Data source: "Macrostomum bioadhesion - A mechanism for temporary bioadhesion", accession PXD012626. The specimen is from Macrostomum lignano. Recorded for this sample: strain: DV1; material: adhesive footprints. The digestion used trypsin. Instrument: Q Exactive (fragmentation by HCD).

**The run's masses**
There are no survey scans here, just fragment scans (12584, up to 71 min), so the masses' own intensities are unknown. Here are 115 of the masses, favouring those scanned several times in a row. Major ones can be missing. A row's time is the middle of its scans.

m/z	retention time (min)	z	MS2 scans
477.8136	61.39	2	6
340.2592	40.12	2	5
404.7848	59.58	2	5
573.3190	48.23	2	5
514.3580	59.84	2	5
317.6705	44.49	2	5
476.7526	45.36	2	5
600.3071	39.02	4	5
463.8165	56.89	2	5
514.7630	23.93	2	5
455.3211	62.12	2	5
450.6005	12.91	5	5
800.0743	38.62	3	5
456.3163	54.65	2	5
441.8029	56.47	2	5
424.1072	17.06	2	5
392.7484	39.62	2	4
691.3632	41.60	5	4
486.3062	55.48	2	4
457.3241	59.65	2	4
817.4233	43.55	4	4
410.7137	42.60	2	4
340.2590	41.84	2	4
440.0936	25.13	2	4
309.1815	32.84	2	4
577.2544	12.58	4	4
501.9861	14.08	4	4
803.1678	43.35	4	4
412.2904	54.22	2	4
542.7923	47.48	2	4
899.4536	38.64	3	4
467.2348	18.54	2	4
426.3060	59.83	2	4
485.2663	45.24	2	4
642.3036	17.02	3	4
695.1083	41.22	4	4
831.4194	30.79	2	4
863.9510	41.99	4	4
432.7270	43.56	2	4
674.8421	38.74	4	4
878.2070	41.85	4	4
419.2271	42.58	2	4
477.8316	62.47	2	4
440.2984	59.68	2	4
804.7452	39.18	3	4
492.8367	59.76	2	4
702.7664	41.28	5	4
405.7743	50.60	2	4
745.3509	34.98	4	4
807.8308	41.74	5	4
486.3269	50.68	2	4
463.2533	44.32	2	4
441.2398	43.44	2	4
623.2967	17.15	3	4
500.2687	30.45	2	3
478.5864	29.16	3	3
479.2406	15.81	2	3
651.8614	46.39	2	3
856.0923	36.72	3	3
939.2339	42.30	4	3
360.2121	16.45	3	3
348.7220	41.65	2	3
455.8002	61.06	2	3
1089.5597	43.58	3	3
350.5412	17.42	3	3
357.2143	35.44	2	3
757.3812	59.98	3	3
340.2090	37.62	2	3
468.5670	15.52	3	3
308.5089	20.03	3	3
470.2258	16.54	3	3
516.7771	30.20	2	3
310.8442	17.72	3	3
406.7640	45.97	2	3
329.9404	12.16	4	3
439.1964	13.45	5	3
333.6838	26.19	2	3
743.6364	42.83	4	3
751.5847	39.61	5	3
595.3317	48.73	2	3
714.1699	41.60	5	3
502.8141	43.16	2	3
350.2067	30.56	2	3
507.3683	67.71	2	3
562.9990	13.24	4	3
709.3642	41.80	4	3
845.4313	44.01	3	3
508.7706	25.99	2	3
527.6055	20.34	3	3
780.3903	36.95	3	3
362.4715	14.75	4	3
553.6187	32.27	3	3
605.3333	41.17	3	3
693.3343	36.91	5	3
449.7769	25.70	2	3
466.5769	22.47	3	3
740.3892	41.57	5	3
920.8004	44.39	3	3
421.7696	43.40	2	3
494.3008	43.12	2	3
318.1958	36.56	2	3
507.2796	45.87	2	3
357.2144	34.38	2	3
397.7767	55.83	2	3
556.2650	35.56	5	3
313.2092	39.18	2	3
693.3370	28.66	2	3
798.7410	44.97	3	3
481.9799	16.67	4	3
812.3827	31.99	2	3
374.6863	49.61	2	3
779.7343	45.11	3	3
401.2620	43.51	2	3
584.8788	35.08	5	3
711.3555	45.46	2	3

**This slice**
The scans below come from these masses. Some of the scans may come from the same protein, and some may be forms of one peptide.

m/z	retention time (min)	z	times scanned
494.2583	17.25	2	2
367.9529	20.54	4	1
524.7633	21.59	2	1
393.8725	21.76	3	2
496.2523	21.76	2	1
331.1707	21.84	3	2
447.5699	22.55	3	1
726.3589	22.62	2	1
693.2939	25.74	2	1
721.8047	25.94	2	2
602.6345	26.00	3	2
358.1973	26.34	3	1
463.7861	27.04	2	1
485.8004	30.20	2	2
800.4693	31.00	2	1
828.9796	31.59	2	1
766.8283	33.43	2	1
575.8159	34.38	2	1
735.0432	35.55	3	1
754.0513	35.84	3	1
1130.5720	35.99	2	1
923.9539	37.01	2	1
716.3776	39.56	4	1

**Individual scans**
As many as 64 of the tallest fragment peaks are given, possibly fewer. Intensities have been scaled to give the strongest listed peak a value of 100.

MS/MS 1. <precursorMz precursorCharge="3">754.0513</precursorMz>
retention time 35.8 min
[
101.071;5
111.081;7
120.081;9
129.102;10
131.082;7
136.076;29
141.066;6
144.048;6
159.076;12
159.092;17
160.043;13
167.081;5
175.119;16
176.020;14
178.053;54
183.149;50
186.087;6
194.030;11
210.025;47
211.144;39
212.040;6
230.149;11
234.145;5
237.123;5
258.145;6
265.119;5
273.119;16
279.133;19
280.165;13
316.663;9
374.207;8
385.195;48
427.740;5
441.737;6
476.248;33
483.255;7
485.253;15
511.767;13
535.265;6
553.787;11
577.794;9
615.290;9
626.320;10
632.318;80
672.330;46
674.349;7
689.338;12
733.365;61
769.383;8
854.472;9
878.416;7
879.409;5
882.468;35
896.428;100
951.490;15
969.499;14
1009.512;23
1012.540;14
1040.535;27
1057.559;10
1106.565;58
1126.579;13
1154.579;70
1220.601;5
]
Marked peaks:
ion	m/z
internal SA-28	131.082
immonium Y	136.076
internal SA-18	141.066
internal SA	159.076
y1	175.119
internal PL-28	183.149
internal AN	186.087
internal PL	211.144
a2	230.149
internal YT-28	237.123
b2	258.145
internal YT	265.119
internal SAN	273.119
y5^2+	316.663
internal PLY	374.207
b6^2+	385.195
b7^2+	441.737
b8-18^2+	476.248
internal PLSAN	483.255
b8^2+	485.253
b9-18^2+	511.767
y4	535.265
y9^2+	553.787
b10^2+	577.794
y5-17	615.290
b11^2+	626.320
y5	632.318
b5	672.330
b12-17^2+	674.349
y6	733.365
b6	769.383
a7	854.472
y7-18	878.416
y7-17	879.409
b7	882.468
y7	896.428
b8-18	951.490
b8	969.499
y8	1009.512
a9	1012.540
b9	1040.535
y9	1106.565
a10	1126.579
b10	1154.579
y10	1220.601
Proposed peptide: [Carbamidomethyl]-SIREEPLSANPLYTPSC[Carbamidomethyl]LR [tentative, 60%]
From: Vitellogenin domain-containing protein (A0A1I8JCU4), if the peptide is right

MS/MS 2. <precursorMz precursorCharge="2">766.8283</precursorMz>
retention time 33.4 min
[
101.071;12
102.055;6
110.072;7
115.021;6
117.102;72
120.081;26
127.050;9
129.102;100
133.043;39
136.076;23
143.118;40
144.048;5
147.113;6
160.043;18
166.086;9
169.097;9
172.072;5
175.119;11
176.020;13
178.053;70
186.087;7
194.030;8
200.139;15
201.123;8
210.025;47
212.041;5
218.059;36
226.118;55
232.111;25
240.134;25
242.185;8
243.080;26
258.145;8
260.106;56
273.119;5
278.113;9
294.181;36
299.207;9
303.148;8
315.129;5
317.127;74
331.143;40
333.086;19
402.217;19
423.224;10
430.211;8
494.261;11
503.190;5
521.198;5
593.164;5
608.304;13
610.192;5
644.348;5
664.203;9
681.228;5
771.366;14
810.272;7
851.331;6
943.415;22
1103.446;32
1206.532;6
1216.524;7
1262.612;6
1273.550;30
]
Marked peaks:
ion	m/z
immonium E	102.055
immonium F	120.081
immonium C(cam)	133.043
immonium Y	136.076
y1	166.086
a2	232.111
b2	260.106
y2	294.181
internal NAE	315.129
b3	317.127
internal C[Carbamidomethyl]GL	331.143
internal C[Carbamidomethyl]GD	333.086
a4	402.217
y3	423.224
b4	430.211
y4	494.261
y5	608.304
y6	771.366
y8	943.415
y9	1103.446
y10	1216.524
y11	1273.550
Proposed peptide: VC[Carbamidomethyl]GLC[Carbamidomethyl]GDYNAEKF [confident, 99%]
From: Vitellogenin domain-containing protein (A0A1I8JCU4)

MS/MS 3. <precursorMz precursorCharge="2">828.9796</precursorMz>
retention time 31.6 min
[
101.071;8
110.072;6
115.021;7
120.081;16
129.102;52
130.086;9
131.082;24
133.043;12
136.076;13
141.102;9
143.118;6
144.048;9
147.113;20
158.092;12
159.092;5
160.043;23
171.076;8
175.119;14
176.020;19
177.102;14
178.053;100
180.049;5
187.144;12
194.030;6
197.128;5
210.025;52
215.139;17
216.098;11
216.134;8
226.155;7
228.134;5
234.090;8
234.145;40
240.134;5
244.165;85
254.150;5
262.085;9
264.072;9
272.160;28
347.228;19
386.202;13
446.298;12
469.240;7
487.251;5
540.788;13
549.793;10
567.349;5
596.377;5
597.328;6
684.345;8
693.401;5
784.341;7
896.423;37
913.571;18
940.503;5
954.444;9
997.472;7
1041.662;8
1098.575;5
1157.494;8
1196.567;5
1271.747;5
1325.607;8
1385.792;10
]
Marked peaks:
ion	m/z
y1-18	129.102
y1-17	130.086
a1	131.082
y1	147.113
y2-18	216.134
y2	234.145
a2	244.165
b2-18	254.150
b2	272.160
y3	347.228
b3	386.202
y4	446.298
b4-18	469.240
b4	487.251
b10-18^2+	540.788
b10^2+	549.793
b11-18^2+	597.328
y13^2+	693.401
y9	913.571
y10	1041.662
b10	1098.575
y12	1271.747
y13	1385.792
Proposed peptide: [Carbamidomethyl]-TINTEKGPVTIVISK [leaning, 70%]
From: Vitellogenin domain-containing protein (A0A1I8JCU4), if the peptide is right

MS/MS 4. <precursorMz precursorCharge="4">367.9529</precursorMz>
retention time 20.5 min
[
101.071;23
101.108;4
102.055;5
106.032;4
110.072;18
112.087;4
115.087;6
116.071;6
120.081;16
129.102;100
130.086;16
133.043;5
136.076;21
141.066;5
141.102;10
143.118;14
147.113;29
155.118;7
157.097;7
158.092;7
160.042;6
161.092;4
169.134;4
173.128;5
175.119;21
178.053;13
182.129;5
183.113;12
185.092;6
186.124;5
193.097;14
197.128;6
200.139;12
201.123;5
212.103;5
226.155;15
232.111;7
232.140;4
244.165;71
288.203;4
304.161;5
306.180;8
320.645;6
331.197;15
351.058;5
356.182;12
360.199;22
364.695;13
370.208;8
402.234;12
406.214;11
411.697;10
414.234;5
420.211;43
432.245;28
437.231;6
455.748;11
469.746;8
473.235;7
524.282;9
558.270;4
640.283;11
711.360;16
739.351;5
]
Marked peaks:
ion	m/z
immonium Q	101.071
a1	101.108
immonium H	110.072
y1-18	129.102
y1-17	130.086
immonium Y	136.076
y1	147.113
y3-18^2+	157.097
internal VT-28	173.128
b2-18	182.129
b2-17	183.113
internal SP	185.092
b2	200.139
internal VT	201.123
internal PN	212.103
y2-18	226.155
y2	244.165
y3	331.197
b6^2+	356.182
b7-17^2+	411.697
y4-18	414.234
b7^2+	420.211
y4	432.245
b8^2+	469.746
internal PNYHQ	640.283
b6	711.360
internal PNYHQV	739.351
Proposed peptide: KAPNYHQVVTSPK [confident, 99%]
From: Vitellogenin domain-containing protein (A0A1I8JCU4)

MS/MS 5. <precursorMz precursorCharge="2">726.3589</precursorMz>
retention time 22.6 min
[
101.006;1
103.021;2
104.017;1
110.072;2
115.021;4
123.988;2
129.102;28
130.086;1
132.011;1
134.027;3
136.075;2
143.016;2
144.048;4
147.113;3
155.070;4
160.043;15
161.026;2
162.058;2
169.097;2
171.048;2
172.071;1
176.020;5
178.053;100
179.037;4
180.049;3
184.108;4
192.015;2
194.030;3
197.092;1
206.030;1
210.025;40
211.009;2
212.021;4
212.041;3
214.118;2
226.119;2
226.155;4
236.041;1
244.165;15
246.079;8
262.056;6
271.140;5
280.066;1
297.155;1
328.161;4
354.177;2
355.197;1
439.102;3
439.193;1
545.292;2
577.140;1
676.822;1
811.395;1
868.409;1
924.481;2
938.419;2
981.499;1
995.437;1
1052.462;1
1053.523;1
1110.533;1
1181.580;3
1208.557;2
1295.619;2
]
Marked peaks:
ion	m/z
immonium H	110.072
a1	129.102
y1-17	130.086
y1	147.113
y2-18	226.155
y2	244.165
b2	271.140
b3	328.161
y3-18	355.197
internal EHTA	439.193
y5	545.292
y7	811.395
y8	924.481
y9	1053.523
y11	1181.580
b11	1208.557
y12	1295.619
Proposed peptide: [Carbamidomethyl]-VNGAEIEHTAEPK [doubtful, 30%] / VNGAEIEH[Carbamidomethyl]TAEPK [doubtful, 30%] / VNGAE[Carbamidomethyl]IEHTAEPK [doubtful, 5%]
From: Vitellogenin domain-containing protein (A0A1I8JCU4), if the peptide is right

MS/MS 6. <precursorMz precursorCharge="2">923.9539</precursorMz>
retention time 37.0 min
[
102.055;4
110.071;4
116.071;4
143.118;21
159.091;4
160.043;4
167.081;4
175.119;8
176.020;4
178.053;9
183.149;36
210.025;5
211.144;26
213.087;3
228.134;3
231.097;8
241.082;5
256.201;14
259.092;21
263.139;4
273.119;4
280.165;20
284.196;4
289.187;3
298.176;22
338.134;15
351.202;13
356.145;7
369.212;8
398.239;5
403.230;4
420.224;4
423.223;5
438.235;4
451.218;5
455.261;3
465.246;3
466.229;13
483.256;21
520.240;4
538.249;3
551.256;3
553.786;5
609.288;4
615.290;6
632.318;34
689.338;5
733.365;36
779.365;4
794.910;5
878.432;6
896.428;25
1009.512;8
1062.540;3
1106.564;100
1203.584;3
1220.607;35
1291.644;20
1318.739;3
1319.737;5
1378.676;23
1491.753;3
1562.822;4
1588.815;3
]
Marked peaks:
ion	m/z
a1	102.055
y1	175.119
internal PL-28	183.149
internal PL	211.144
a2	231.097
b2-18	241.082
b2	259.092
internal SAN	273.119
internal PLS-18	280.165
internal PLS	298.176
b3-18	338.134
b3	356.145
internal PLSA	369.212
b4-18	451.218
internal PLSAN	483.256
b5-18	538.249
y9^2+	553.786
b6-18	609.288
y5-17	615.290
y5	632.318
y6	733.365
y14^2+	794.910
y7	896.428
y8	1009.512
y9	1106.564
y10-17	1203.584
y10	1220.607
y11	1291.644
y12	1378.676
y13	1491.753
y14	1588.815
Proposed peptide: EEPLSANPLYTPSC[Carbamidomethyl]LR [confident, 99%]
From: Vitellogenin domain-containing protein (A0A1I8JCU4)

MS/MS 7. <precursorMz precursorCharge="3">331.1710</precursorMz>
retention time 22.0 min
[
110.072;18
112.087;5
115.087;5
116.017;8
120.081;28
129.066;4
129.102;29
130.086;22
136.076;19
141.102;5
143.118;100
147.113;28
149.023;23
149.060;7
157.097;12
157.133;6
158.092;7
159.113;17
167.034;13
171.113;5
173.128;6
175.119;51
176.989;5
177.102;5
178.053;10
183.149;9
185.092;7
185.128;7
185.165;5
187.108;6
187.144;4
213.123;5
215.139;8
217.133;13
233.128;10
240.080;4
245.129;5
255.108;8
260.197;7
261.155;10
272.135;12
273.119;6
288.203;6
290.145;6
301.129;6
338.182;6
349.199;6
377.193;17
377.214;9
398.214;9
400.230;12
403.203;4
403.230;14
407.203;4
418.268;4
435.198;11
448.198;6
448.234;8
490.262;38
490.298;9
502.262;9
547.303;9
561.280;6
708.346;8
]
Marked peaks:
ion	m/z
immonium H	110.072
immonium F	120.081
y1-18	129.102
y1-17	130.086
immonium Y	136.076
y1	147.113
a2	159.113
b2	187.108
y2	261.155
y3	398.214
y6^2+	403.203
internal FYH	448.198
y4	561.280
y5	708.346
Proposed peptide: VSPFYHNK [confident, 99%]
From: Vitellogenin domain-containing protein (A0A1I8JCU4)

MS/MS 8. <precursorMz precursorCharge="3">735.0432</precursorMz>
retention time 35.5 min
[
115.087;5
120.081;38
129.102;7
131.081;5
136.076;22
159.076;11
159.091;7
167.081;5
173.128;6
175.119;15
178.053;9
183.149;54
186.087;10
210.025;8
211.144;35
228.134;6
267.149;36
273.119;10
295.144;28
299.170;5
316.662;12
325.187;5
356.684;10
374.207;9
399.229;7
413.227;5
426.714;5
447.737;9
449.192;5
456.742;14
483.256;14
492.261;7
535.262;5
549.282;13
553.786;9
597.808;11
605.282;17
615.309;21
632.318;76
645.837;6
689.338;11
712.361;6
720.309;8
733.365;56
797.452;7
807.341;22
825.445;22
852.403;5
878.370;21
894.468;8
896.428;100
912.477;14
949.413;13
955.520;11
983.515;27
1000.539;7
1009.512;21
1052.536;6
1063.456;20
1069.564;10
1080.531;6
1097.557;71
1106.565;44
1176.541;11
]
Compared with scan 6, the neutral mass is about 356.21 Da heavier. The peaks in common include scan 6's y1, y5, y6, y7, y8, y9 and y9^2+. Shifted by that mass: scan 6's b2 to 615.309 (b5 here), b3 to 712.361 (b6 here).
Marked peaks:
ion	m/z
internal SA-28	131.081
immonium Y	136.076
internal SA	159.076
a2	173.128
y1	175.119
internal PL-28	183.149
internal AN	186.087
internal PL	211.144
internal SAN	273.119
y5^2+	316.662
internal NPL	325.187
b6^2+	356.684
internal PLY	374.207
b7^2+	413.227
b8-18^2+	447.737
b8^2+	456.742
b9-18^2+	483.256
b9^2+	492.261
y4	535.262
b10^2+	549.282
y9^2+	553.786
b11^2+	597.808
b5	615.309
y5	632.318
b12-17^2+	645.837
b6	712.361
y6	733.365
a7	797.452
b7	825.445
b8-18	894.468
y7	896.428
b8	912.477
a9	955.520
b9	983.515
y8	1009.512
a10	1069.564
b10-17	1080.531
b10	1097.557
y9	1106.565
Proposed peptide: SIREEPLSANPLYTPSC[Carbamidomethyl]LR [confident, 99%]
From: Vitellogenin domain-containing protein (A0A1I8JCU4)

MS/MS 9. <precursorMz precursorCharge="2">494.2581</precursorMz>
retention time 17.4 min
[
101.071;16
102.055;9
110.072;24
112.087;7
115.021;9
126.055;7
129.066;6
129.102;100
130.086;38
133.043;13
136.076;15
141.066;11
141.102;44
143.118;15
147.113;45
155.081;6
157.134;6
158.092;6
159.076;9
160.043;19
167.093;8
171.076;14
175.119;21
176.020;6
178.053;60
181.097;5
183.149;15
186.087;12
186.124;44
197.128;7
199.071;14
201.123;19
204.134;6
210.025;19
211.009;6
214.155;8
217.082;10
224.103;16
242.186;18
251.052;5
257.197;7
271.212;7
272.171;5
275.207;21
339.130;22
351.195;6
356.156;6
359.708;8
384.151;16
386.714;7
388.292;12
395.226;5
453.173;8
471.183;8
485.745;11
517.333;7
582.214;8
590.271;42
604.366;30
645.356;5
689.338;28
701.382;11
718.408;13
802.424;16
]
Marked peaks:
ion	m/z
immonium Q	101.071
immonium E	102.055
y1-18	129.102
y1-17	130.086
y1	147.113
a2	171.076
b2	199.071
y2-18	257.197
y2	275.207
y6-17^2+	351.195
a4	356.156
y6^2+	359.708
b4	384.151
y7-17^2+	386.714
y3	388.292
y7^2+	395.226
b5-18	453.173
b5	471.183
p-17^2+	485.745
y4	517.333
b6-18	582.214
y5	604.366
y6-17	701.382
y6	718.408
Proposed peptide: [Gln->pyro-Glu]-QSANSELKK [confident, 99%]
From: Vitellogenin domain-containing protein (A0A1I8JCU4)

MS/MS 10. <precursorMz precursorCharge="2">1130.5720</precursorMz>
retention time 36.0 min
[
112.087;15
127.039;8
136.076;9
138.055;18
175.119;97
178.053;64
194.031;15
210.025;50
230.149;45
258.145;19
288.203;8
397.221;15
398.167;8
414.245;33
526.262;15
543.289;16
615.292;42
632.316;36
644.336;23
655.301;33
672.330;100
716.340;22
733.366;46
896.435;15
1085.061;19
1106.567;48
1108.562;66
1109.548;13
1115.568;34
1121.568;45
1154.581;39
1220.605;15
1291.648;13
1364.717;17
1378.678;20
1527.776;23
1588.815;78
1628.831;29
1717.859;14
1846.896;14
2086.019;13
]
Against scan 8, this peptide measures about 57.02 Da heavier. Shared peaks include scan 8's y1, y5, y6, y7 and y9. Moved by the same mass: that scan's b5 to 672.330, b10 to 1154.581.
Marked peaks:
ion	m/z
immonium R-17	112.087
immonium Y	136.076
y1	175.119
a2	230.149
b2	258.145
y2	288.203
b3-17	397.221
b3	414.245
b4-17	526.262
b4	543.289
y5-17	615.292
y5	632.316
a5	644.336
b5-17	655.301
b5	672.330
y6-17	716.340
y6	733.366
y7	896.435
y9	1106.567
p-18^2+	1121.568
b10	1154.581
y10	1220.605
y11	1291.648
b12	1364.717
y12	1378.678
b13	1527.776
y14	1588.815
b14	1628.831
y15	1717.859
y16	1846.896
b18	2086.019
Proposed peptide: [Carbamidomethyl]-SIREEPLSANPLYTPSC[Carbamidomethyl]LR [leaning, 75%]
From: Vitellogenin domain-containing protein (A0A1I8JCU4), if the peptide is right

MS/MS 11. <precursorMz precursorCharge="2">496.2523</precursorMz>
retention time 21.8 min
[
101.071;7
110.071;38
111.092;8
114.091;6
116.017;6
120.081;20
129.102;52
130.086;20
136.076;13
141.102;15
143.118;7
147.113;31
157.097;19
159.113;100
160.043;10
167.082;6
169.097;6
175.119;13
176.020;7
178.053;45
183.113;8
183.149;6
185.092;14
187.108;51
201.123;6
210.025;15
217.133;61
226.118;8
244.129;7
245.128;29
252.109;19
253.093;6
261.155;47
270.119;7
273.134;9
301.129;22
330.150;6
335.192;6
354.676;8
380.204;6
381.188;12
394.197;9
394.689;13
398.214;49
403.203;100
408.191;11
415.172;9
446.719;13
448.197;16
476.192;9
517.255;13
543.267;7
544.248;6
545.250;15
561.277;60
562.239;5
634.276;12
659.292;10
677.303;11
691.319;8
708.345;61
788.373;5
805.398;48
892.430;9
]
Same neutral mass as scan 7, at another charge and at about the same time. The peaks in common include scan 7's b2, y1, y2, y3, y4, y5 and y6^2+.
Marked peaks:
ion	m/z
immonium H	110.071
immonium F	120.081
y1-18	129.102
y1-17	130.086
immonium Y	136.076
y1	147.113
internal SP-28	157.097
a2	159.113
internal SP-18	167.082
b2-18	169.097
internal SP	185.092
b2	187.108
internal PF-28	217.133
y2-17	244.129
internal PF	245.128
internal HN	252.109
y2	261.155
internal YH-28	273.134
internal YH	301.129
y5^2+	354.676
y3-18	380.204
y3-17	381.188
y6-17^2+	394.689
y3	398.214
y6^2+	403.203
internal PFY	408.191
internal YHN	415.172
y7^2+	446.719
internal FYH	448.197
y4-18	543.267
y4-17	544.248
internal PFYH	545.250
y4	561.277
internal FYHN	562.239
internal PFYHN	659.292
y5-17	691.319
y5	708.345
y6-17	788.373
y6	805.398
y7	892.430
Proposed peptide: VSPFYHNK [confident, 99%]
From: Vitellogenin domain-containing protein (A0A1I8JCU4)

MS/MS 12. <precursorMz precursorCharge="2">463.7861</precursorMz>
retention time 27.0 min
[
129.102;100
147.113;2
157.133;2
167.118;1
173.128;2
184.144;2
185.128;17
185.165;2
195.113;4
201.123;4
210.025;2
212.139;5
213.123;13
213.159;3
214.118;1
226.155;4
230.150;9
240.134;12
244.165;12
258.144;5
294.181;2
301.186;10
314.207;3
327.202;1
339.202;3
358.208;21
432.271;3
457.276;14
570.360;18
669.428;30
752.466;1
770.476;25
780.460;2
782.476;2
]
Marked peaks:
ion	m/z
a1	129.102
y1	147.113
internal TV-28	173.128
internal VL-28	185.165
internal TV	201.123
internal VL	213.159
internal VGG	214.118
y2-18	226.155
a2	230.150
b2-18	240.134
y2	244.165
b2	258.144
y3	301.186
internal TVL	314.207
internal LVGG	327.202
b3-18	339.202
y4	358.208
y5	457.276
y6	570.360
y7	669.428
y8-18	752.466
y8	770.476
b8	780.460
Proposed peptide: [Carbamidomethyl]-VTVLVGGPK [fairly confident, 85%]
From: Vitellogenin domain-containing protein (A0A1I8JCU4)

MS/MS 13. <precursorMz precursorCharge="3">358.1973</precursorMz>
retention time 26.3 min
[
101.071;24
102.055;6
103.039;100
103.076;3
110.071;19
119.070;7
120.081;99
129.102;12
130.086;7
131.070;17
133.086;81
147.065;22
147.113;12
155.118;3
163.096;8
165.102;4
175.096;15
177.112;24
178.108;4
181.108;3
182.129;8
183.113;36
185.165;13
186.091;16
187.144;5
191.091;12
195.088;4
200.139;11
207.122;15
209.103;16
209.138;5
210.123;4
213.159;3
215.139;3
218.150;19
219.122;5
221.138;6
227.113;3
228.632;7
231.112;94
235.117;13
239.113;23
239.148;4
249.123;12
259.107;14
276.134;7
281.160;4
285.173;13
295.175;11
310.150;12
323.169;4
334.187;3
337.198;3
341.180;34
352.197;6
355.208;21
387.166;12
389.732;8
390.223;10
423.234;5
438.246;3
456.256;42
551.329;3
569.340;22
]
Marked peaks:
ion	m/z
immonium Q	101.071
a1	102.055
immonium H	110.071
immonium F	120.081
y1-18	129.102
y1-17	130.086
y1	147.113
y3^2+	178.108
y2-18	200.139
y2	218.150
y4^2+	228.632
a2	249.123
b2-18	259.107
y5^2+	285.173
internal THA	310.150
y3-18	337.198
p-18^3+	352.197
y3	355.208
b3-18	387.166
y7-18^2+	389.732
y7-17^2+	390.223
internal LTHA	423.234
y4-18	438.246
y4	456.256
y5-18	551.329
y5	569.340
Proposed peptide: EFQVLTHAK [confident, 99%]
From: Vitellogenin domain-containing protein (A0A1I8JCU4)

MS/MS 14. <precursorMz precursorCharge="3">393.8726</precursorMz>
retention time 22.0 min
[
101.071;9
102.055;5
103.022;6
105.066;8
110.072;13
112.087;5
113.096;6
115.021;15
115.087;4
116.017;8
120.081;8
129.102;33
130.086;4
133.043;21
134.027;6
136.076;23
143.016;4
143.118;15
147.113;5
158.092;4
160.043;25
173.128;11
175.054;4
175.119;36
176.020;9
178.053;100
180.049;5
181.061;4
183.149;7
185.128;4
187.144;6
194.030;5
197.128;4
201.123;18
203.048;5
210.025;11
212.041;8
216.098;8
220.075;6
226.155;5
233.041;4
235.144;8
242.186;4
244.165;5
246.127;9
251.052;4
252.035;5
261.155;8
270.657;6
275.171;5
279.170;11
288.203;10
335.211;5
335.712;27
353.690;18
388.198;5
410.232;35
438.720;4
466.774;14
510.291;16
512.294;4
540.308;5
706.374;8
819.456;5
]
Marked peaks:
ion	m/z
immonium H	110.072
immonium R-17	112.087
a1	133.043
y1-17	158.092
y1	175.119
a2	220.075
y2	288.203
y5^2+	353.690
p-17^3+	388.198
y6^2+	410.232
y7^2+	466.774
y8^2+	510.291
y4	512.294
y5	706.374
y6	819.456
Proposed peptide: C[Carbamidomethyl]SLLH[Carbamidomethyl]SHIR [leaning, 75%]
From: Vitellogenin domain-containing protein (A0A1I8JCU4), if the peptide is right

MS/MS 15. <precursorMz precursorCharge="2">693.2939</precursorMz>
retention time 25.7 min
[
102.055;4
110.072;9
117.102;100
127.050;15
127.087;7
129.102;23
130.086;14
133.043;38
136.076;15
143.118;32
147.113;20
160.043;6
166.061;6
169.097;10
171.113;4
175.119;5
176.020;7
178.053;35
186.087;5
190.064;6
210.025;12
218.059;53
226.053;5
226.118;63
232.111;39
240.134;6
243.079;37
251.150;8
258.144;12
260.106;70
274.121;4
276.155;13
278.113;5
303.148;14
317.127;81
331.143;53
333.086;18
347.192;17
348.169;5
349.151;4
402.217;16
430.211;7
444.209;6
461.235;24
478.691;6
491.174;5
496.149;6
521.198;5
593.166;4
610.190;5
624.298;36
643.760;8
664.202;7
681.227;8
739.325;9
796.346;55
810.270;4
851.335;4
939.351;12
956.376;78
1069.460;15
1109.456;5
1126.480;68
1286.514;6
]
Relative to scan 2, the neutral mass is about 147.07 Da lighter. The peaks in common include scan 2's b2, b3 and b4. Moved by the same mass: scan 2's y2 to 147.113 (y1 here), y3 to 276.155 (y2 here), y4 to 347.192 (y3 here), y5 to 461.235 (y4 here), y6 to 624.298 (y5 here).
Marked peaks:
ion	m/z
immonium E	102.055
y1-18	129.102
y1-17	130.086
immonium C(cam)	133.043
immonium Y	136.076
internal GL-28	143.118
y1	147.113
internal GL	171.113
internal NA	186.087
internal C[Carbamidomethyl]G-28	190.064
internal C[Carbamidomethyl]G	218.059
a2	232.111
y2-18	258.144
b2	260.106
internal LC[Carbamidomethyl]	274.121
y2	276.155
internal YN	278.113
b3	317.127
internal C[Carbamidomethyl]GL	331.143
internal C[Carbamidomethyl]GD	333.086
y3	347.192
internal YNA	349.151
a4	402.217
b4	430.211
y4-17	444.209
y4	461.235
y8^2+	478.691
internal C[Carbamidomethyl]GLC[Carbamidomethyl]	491.174
internal C[Carbamidomethyl]GDY	496.149
y5	624.298
y11^2+	643.760
y6	739.325
y7	796.346
y8-17	939.351
y8	956.376
y9	1069.460
y10-17	1109.456
y10	1126.480
y11	1286.514
Proposed peptide: VC[Carbamidomethyl]GLC[Carbamidomethyl]GDYNAEK [confident, 99%]
From: Vitellogenin domain-containing protein (A0A1I8JCU4)

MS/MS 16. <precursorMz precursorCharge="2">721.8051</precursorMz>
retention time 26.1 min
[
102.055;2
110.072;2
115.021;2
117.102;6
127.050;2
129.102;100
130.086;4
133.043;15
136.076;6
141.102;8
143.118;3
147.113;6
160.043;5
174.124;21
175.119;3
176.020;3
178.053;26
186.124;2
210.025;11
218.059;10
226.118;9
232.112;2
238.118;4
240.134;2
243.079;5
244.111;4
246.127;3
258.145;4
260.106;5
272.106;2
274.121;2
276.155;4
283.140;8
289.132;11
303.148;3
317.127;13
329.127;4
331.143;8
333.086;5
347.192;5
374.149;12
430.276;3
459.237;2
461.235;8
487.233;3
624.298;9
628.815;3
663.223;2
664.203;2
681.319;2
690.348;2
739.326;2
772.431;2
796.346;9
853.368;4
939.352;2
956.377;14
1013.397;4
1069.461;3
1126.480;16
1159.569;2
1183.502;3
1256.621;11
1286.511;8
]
Relative to scan 15, this peptide measures about 57.02 Da heavier. Shared peaks include that scan's y4, y5, y6, y7, y8, y9, y10 and y11. Moved by the same mass: scan 15's b2 to 317.127, b3 to 374.149, b4 to 487.233.
Marked peaks:
ion	m/z
immonium E	102.055
a1	129.102
y1-17	130.086
immonium C(cam)	133.043
immonium Y	136.076
y1	147.113
internal C[Carbamidomethyl]G	218.059
internal LC[Carbamidomethyl]-28	246.127
y2-18	258.145
internal LC[Carbamidomethyl]	274.121
y2	276.155
a2	289.132
b2	317.127
internal C[Carbamidomethyl]GL	331.143
internal C[Carbamidomethyl]GD	333.086
y3	347.192
b3	374.149
a4	459.237
y4	461.235
b4	487.233
y5	624.298
y6	739.326
y7	796.346
y8-17	939.352
y8	956.377
y9	1069.461
y10	1126.480
y11	1286.511
Proposed peptide: [Carbamidomethyl]-VC[Carbamidomethyl]GLC[Carbamidomethyl]GDYNAEK [fairly confident, 85%]
From: Vitellogenin domain-containing protein (A0A1I8JCU4)

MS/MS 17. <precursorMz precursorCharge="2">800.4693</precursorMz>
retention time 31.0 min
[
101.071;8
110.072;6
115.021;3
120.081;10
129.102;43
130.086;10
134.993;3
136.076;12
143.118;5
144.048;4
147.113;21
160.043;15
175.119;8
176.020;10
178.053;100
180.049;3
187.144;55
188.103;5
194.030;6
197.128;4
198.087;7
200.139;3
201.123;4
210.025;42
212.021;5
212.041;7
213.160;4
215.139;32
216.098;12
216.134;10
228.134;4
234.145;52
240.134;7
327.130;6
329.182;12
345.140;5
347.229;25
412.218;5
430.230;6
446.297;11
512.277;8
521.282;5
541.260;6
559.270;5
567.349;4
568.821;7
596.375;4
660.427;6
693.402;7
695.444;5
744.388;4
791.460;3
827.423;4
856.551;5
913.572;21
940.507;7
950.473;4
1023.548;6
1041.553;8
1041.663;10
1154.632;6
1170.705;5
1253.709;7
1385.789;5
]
Marked peaks:
ion	m/z
y1-18	129.102
y1-17	130.086
y1	147.113
a2	187.144
internal NT-28	188.103
b2-18	197.128
internal NT-18	198.087
internal IN-28	200.139
internal VT	201.123
internal IV	213.160
b2	215.139
internal NT	216.098
y2-18	216.134
internal IN	228.134
y2	234.145
internal NTE-18	327.130
b3	329.182
internal NTE	345.140
y3	347.229
b4-18	412.218
b4	430.230
y4	446.297
b10-18^2+	512.277
b10^2+	521.282
b5-18	541.260
b5	559.270
b11-18^2+	568.821
y6	660.427
y13^2+	693.402
b7	744.388
p-18^2+	791.460
y8	856.551
y9	913.572
b9	940.507
b10-18	1023.548
b10	1041.553
y10	1041.663
b11	1154.632
y11	1170.705
b12	1253.709
y13	1385.789
Proposed peptide: TINTEKGPVTIVISK [confident, 99%]
From: Vitellogenin domain-containing protein (A0A1I8JCU4)

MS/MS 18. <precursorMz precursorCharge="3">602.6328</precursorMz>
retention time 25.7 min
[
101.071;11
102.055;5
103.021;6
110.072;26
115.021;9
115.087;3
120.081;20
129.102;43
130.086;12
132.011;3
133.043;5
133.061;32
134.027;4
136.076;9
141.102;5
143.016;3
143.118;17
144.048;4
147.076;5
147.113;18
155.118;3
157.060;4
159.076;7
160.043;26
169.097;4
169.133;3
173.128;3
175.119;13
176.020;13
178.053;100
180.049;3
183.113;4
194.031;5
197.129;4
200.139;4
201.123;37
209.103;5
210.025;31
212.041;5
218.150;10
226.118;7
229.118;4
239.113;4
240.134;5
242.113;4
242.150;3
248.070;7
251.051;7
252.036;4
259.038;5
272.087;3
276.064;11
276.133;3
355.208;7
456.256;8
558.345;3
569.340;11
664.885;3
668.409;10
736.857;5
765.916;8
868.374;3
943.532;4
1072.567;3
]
Compared with scan 13, the neutral mass is about 733.31 Da heavier. The peaks in common include scan 13's y1, y2, y3, y4 and y5.
Marked peaks:
ion	m/z
immonium Q	101.071
immonium E	102.055
immonium H	110.072
immonium F	120.081
y1-18	129.102
y1-17	130.086
immonium C(cam)	133.043
y1	147.113
y2-18	200.139
y2-17	201.123
y2	218.150
a2	248.070
b2	276.064
y3	355.208
y4	456.256
y5	569.340
y11^2+	664.885
y6	668.409
y13^2+	765.916
y8	943.532
Proposed peptide: DC[Carbamidomethyl]SDKKEFQVLTHAK [confident, 99%]
From: Vitellogenin domain-containing protein (A0A1I8JCU4)

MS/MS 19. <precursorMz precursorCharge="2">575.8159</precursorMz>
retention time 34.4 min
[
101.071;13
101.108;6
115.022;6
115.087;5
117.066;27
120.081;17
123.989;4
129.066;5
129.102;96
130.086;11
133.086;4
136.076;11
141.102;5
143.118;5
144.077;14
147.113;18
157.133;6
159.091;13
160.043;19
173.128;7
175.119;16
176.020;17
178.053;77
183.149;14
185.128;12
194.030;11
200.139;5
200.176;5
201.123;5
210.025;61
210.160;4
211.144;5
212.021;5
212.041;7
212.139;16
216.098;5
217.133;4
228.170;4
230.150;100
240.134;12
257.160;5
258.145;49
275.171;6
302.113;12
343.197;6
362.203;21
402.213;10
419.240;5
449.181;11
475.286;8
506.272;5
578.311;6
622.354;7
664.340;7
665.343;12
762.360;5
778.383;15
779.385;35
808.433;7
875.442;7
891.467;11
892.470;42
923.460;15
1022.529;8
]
Marked peaks:
ion	m/z
immonium Q	101.071
a1	101.108
immonium F	120.081
y1-18	129.102
y1-17	130.086
y1	147.113
immonium W	159.091
a2	200.176
b2-18	210.160
b2-17	211.144
b2	228.170
y2-18	257.160
y2-17	258.145
y2	275.171
b3	343.197
y3	362.203
internal DWF	449.181
y4	475.286
y5	622.354
y6	808.433
y7	923.460
y8	1022.529
Proposed peptide: KVDWFLSQK [confident, 99%]
From: Vitellogenin domain-containing protein (A0A1I8JCU4)

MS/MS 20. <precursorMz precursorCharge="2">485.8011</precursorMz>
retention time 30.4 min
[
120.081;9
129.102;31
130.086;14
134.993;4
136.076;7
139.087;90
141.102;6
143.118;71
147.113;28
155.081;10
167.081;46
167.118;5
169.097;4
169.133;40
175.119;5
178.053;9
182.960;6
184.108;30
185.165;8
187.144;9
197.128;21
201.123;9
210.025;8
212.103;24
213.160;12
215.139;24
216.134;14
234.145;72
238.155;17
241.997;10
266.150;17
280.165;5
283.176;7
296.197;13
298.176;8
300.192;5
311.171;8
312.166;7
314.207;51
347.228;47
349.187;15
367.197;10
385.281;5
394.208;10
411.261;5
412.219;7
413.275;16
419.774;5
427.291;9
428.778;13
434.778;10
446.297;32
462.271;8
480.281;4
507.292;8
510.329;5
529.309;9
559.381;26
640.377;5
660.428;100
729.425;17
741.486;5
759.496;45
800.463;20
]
Relative to scan 17, the neutral mass is about 629.34 Da lighter. Recurring here: that scan's y1, y2, y3, y4 and y6. Shifted by that mass: scan 17's b9 to 311.171 (b3 here), b10 to 412.219 (b4 here).
Marked peaks:
ion	m/z
y1-18	129.102
y1-17	130.086
y1	147.113
internal PV-28	169.133
a2	184.108
internal IV-28	185.165
internal PV	197.128
internal VT	201.123
b2	212.103
internal IV	213.160
y4-17^2+	215.139
y2-18	216.134
y2	234.145
internal PVT-18	280.165
a3	283.176
internal VTI-18	296.197
internal PVT	298.176
internal VIS	300.192
b3	311.171
internal VTI	314.207
y3	347.228
b4-18	394.208
internal PVTI	411.261
b4	412.219
internal VTIV	413.275
y8-18^2+	419.774
internal TIVI	427.291
y8^2+	428.778
y4	446.297
b5-18	507.292
internal PVTIV	510.329
y5	559.381
y6	660.428
y7-18	741.486
y7	759.496
Proposed peptide: [Carbamidomethyl]-GPVTIVISK [fairly confident, 85%]
From: Vitellogenin domain-containing protein (A0A1I8JCU4)

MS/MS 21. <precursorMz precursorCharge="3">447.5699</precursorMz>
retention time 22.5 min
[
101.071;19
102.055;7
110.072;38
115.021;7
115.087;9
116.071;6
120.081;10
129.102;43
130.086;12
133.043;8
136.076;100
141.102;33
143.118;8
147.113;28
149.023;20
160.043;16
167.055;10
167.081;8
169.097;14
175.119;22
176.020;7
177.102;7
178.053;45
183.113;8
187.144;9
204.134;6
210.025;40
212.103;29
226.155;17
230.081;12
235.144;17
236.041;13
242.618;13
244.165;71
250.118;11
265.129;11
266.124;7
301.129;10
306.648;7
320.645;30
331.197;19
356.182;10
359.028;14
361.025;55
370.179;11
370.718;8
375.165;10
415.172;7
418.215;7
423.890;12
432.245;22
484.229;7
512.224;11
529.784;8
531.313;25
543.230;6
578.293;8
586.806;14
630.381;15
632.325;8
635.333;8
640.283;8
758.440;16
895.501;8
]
Compared with scan 4, this peptide measures about 128.09 Da lighter. Shared peaks include scan 4's y1, y2, y3 and y4.
Marked peaks:
ion	m/z
immonium Q	101.071
immonium H	110.072
y1-18	129.102
y1-17	130.086
immonium Y	136.076
a2	141.102
y1	147.113
b2	169.097
internal PN	212.103
y2-18	226.155
y2	244.165
b3-18	265.129
internal HQ	266.124
internal YH	301.129
y3	331.197
y7-18^2+	370.718
internal PNY	375.165
internal NYH	415.172
y11^3+	423.890
y4	432.245
internal PNYH	512.224
y9^2+	529.784
y5	531.313
internal NYHQ	543.230
y10-17^2+	578.293
y10^2+	586.806
y6	630.381
y11^2+	635.333
internal PNYHQ	640.283
y7	758.440
y8	895.501
Proposed peptide: APNYHQVVTSPK [confident, 99%]
From: Vitellogenin domain-containing protein (A0A1I8JCU4)

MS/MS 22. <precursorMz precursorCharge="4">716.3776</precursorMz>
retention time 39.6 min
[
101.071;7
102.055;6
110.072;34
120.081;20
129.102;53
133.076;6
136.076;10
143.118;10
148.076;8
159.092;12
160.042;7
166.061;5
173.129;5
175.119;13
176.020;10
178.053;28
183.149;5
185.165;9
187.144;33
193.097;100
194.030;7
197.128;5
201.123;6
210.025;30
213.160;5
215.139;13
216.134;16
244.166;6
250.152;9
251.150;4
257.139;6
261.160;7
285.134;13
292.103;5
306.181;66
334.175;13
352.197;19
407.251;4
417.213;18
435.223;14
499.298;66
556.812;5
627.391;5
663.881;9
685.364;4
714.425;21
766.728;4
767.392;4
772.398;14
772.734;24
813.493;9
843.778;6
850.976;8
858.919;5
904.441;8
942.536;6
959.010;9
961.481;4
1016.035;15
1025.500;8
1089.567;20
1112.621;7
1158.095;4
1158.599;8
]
Marked peaks:
ion	m/z
immonium E	102.055
immonium H	110.072
immonium F	120.081
immonium Y	136.076
y1	175.119
internal IT-28	187.144
a1	193.097
internal IT-18	197.128
internal IT	215.139
internal SK	216.134
y4^2+	250.152
internal IH	251.150
internal HF-28	257.139
internal HF	285.134
a2	306.181
b2	334.175
internal TIH	352.197
y7^2+	407.251
b3-18	417.213
b3	435.223
y4	499.298
y5	627.391
b5	685.364
y6	714.425
y20^3+	772.398
y20^3+ isotope	772.734
y7	813.493
y22^3+	843.778
y15^2+	850.976
b15^2+	904.441
y8	942.536
y17^2+	959.010
y18^2+	1016.035
b17^2+	1025.500
y19^2+	1089.567
y20^2+	1158.095
y20^2+ isotope	1158.599
Proposed peptide: [Carbamidomethyl]-YITIHFNTDSSRPFAIEVSKPINR [leaning, 70%]
From: Vitellogenin domain-containing protein (A0A1I8JCU4), if the peptide is right

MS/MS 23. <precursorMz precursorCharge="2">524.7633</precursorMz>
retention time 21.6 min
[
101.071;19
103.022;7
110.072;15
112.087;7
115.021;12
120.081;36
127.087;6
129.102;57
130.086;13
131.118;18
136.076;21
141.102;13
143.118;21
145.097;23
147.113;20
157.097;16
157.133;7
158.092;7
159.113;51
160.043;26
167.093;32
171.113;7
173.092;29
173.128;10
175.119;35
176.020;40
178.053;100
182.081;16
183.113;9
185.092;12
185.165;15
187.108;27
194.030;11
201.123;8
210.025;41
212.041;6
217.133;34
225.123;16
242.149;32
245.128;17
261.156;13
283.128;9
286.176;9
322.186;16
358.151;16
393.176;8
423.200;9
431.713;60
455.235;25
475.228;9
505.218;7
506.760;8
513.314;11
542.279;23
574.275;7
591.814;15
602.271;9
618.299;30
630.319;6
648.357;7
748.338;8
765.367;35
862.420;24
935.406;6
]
Against scan 7, the neutral mass is about 57.02 Da heavier. Recurring here: scan 7's b2, y1 and y2. Shifted by that mass, divided by the ion's charge: that scan's y3 to 455.235, y4 to 618.299, y5 to 765.367, y6^2+ to 431.713.
Marked peaks:
ion	m/z
immonium H	110.072
immonium F	120.081
y1-18	129.102
y1-17	130.086
immonium Y	136.076
y1	147.113
a2	159.113
b2	187.108
y2	261.156
y6-17^2+	423.200
y6^2+	431.713
y3	455.235
y7^2+	475.228
internal FYH[Carbamidomethyl]	505.218
internal PFYH[Carbamidomethyl]	602.271
y4	618.299
y5-17	748.338
y5	765.367
y6	862.420
Proposed peptide: VSPFYH[Carbamidomethyl]NK [fairly confident, 90%]
From: Vitellogenin domain-containing protein (A0A1I8JCU4)

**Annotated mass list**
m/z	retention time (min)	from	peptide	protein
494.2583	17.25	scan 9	[Gln->pyro-Glu]-QSANSELKK	Vitellogenin domain-containing protein (A0A1I8JCU4)
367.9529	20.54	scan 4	KAPNYHQVVTSPK	Vitellogenin domain-containing protein (A0A1I8JCU4)
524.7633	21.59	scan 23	VSPFYH[Carbamidomethyl]NK	Vitellogenin domain-containing protein (A0A1I8JCU4)
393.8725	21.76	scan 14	C[Carbamidomethyl]SLLH[Carbamidomethyl]SHIR (uncertain)	Vitellogenin domain-containing protein (A0A1I8JCU4), if the peptide is right
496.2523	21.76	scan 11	VSPFYHNK	Vitellogenin domain-containing protein (A0A1I8JCU4)
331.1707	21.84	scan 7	VSPFYHNK	Vitellogenin domain-containing protein (A0A1I8JCU4)
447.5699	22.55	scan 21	APNYHQVVTSPK	Vitellogenin domain-containing protein (A0A1I8JCU4)
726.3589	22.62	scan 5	[Carbamidomethyl]-VNGAEIEHTAEPK (only a guess)	Vitellogenin domain-containing protein (A0A1I8JCU4), if the peptide is right
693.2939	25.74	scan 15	VC[Carbamidomethyl]GLC[Carbamidomethyl]GDYNAEK	Vitellogenin domain-containing protein (A0A1I8JCU4)
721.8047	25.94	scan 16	[Carbamidomethyl]-VC[Carbamidomethyl]GLC[Carbamidomethyl]GDYNAEK	Vitellogenin domain-containing protein (A0A1I8JCU4)
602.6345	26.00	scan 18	DC[Carbamidomethyl]SDKKEFQVLTHAK	Vitellogenin domain-containing protein (A0A1I8JCU4)
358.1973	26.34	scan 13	EFQVLTHAK	Vitellogenin domain-containing protein (A0A1I8JCU4)
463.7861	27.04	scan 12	[Carbamidomethyl]-VTVLVGGPK	Vitellogenin domain-containing protein (A0A1I8JCU4)
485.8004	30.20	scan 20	[Carbamidomethyl]-GPVTIVISK	Vitellogenin domain-containing protein (A0A1I8JCU4)
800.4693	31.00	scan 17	TINTEKGPVTIVISK	Vitellogenin domain-containing protein (A0A1I8JCU4)
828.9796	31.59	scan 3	[Carbamidomethyl]-TINTEKGPVTIVISK (uncertain)	Vitellogenin domain-containing protein (A0A1I8JCU4), if the peptide is right
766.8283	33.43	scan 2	VC[Carbamidomethyl]GLC[Carbamidomethyl]GDYNAEKF	Vitellogenin domain-containing protein (A0A1I8JCU4)
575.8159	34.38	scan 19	KVDWFLSQK	Vitellogenin domain-containing protein (A0A1I8JCU4)
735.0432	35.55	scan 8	SIREEPLSANPLYTPSC[Carbamidomethyl]LR	Vitellogenin domain-containing protein (A0A1I8JCU4)
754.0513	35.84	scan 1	[Carbamidomethyl]-SIREEPLSANPLYTPSC[Carbamidomethyl]LR (uncertain)	Vitellogenin domain-containing protein (A0A1I8JCU4), if the peptide is right
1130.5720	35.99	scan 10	[Carbamidomethyl]-SIREEPLSANPLYTPSC[Carbamidomethyl]LR (uncertain)	Vitellogenin domain-containing protein (A0A1I8JCU4), if the peptide is right
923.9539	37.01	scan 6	EEPLSANPLYTPSC[Carbamidomethyl]LR	Vitellogenin domain-containing protein (A0A1I8JCU4)
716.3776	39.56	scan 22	[Carbamidomethyl]-YITIHFNTDSSRPFAIEVSKPINR (uncertain)	Vitellogenin domain-containing protein (A0A1I8JCU4), if the peptide is right

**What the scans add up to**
- Scans 2, 4, 6, 7, 8, 9, 11, 12, 13, 15, 16, 17, 18, 19, 20, 21 and 23: 14 peptides of Vitellogenin domain-containing protein (A0A1I8JCU4). These scans cover residues 1259-1267, 1296-1314, 1332-1340, 1470-1484, 1542-1556, 1574-1582, 1590-1610 and 1614-1626 of its 2081 residues. Scans 1, 3, 5, 10, 14 and 22 may belong here too.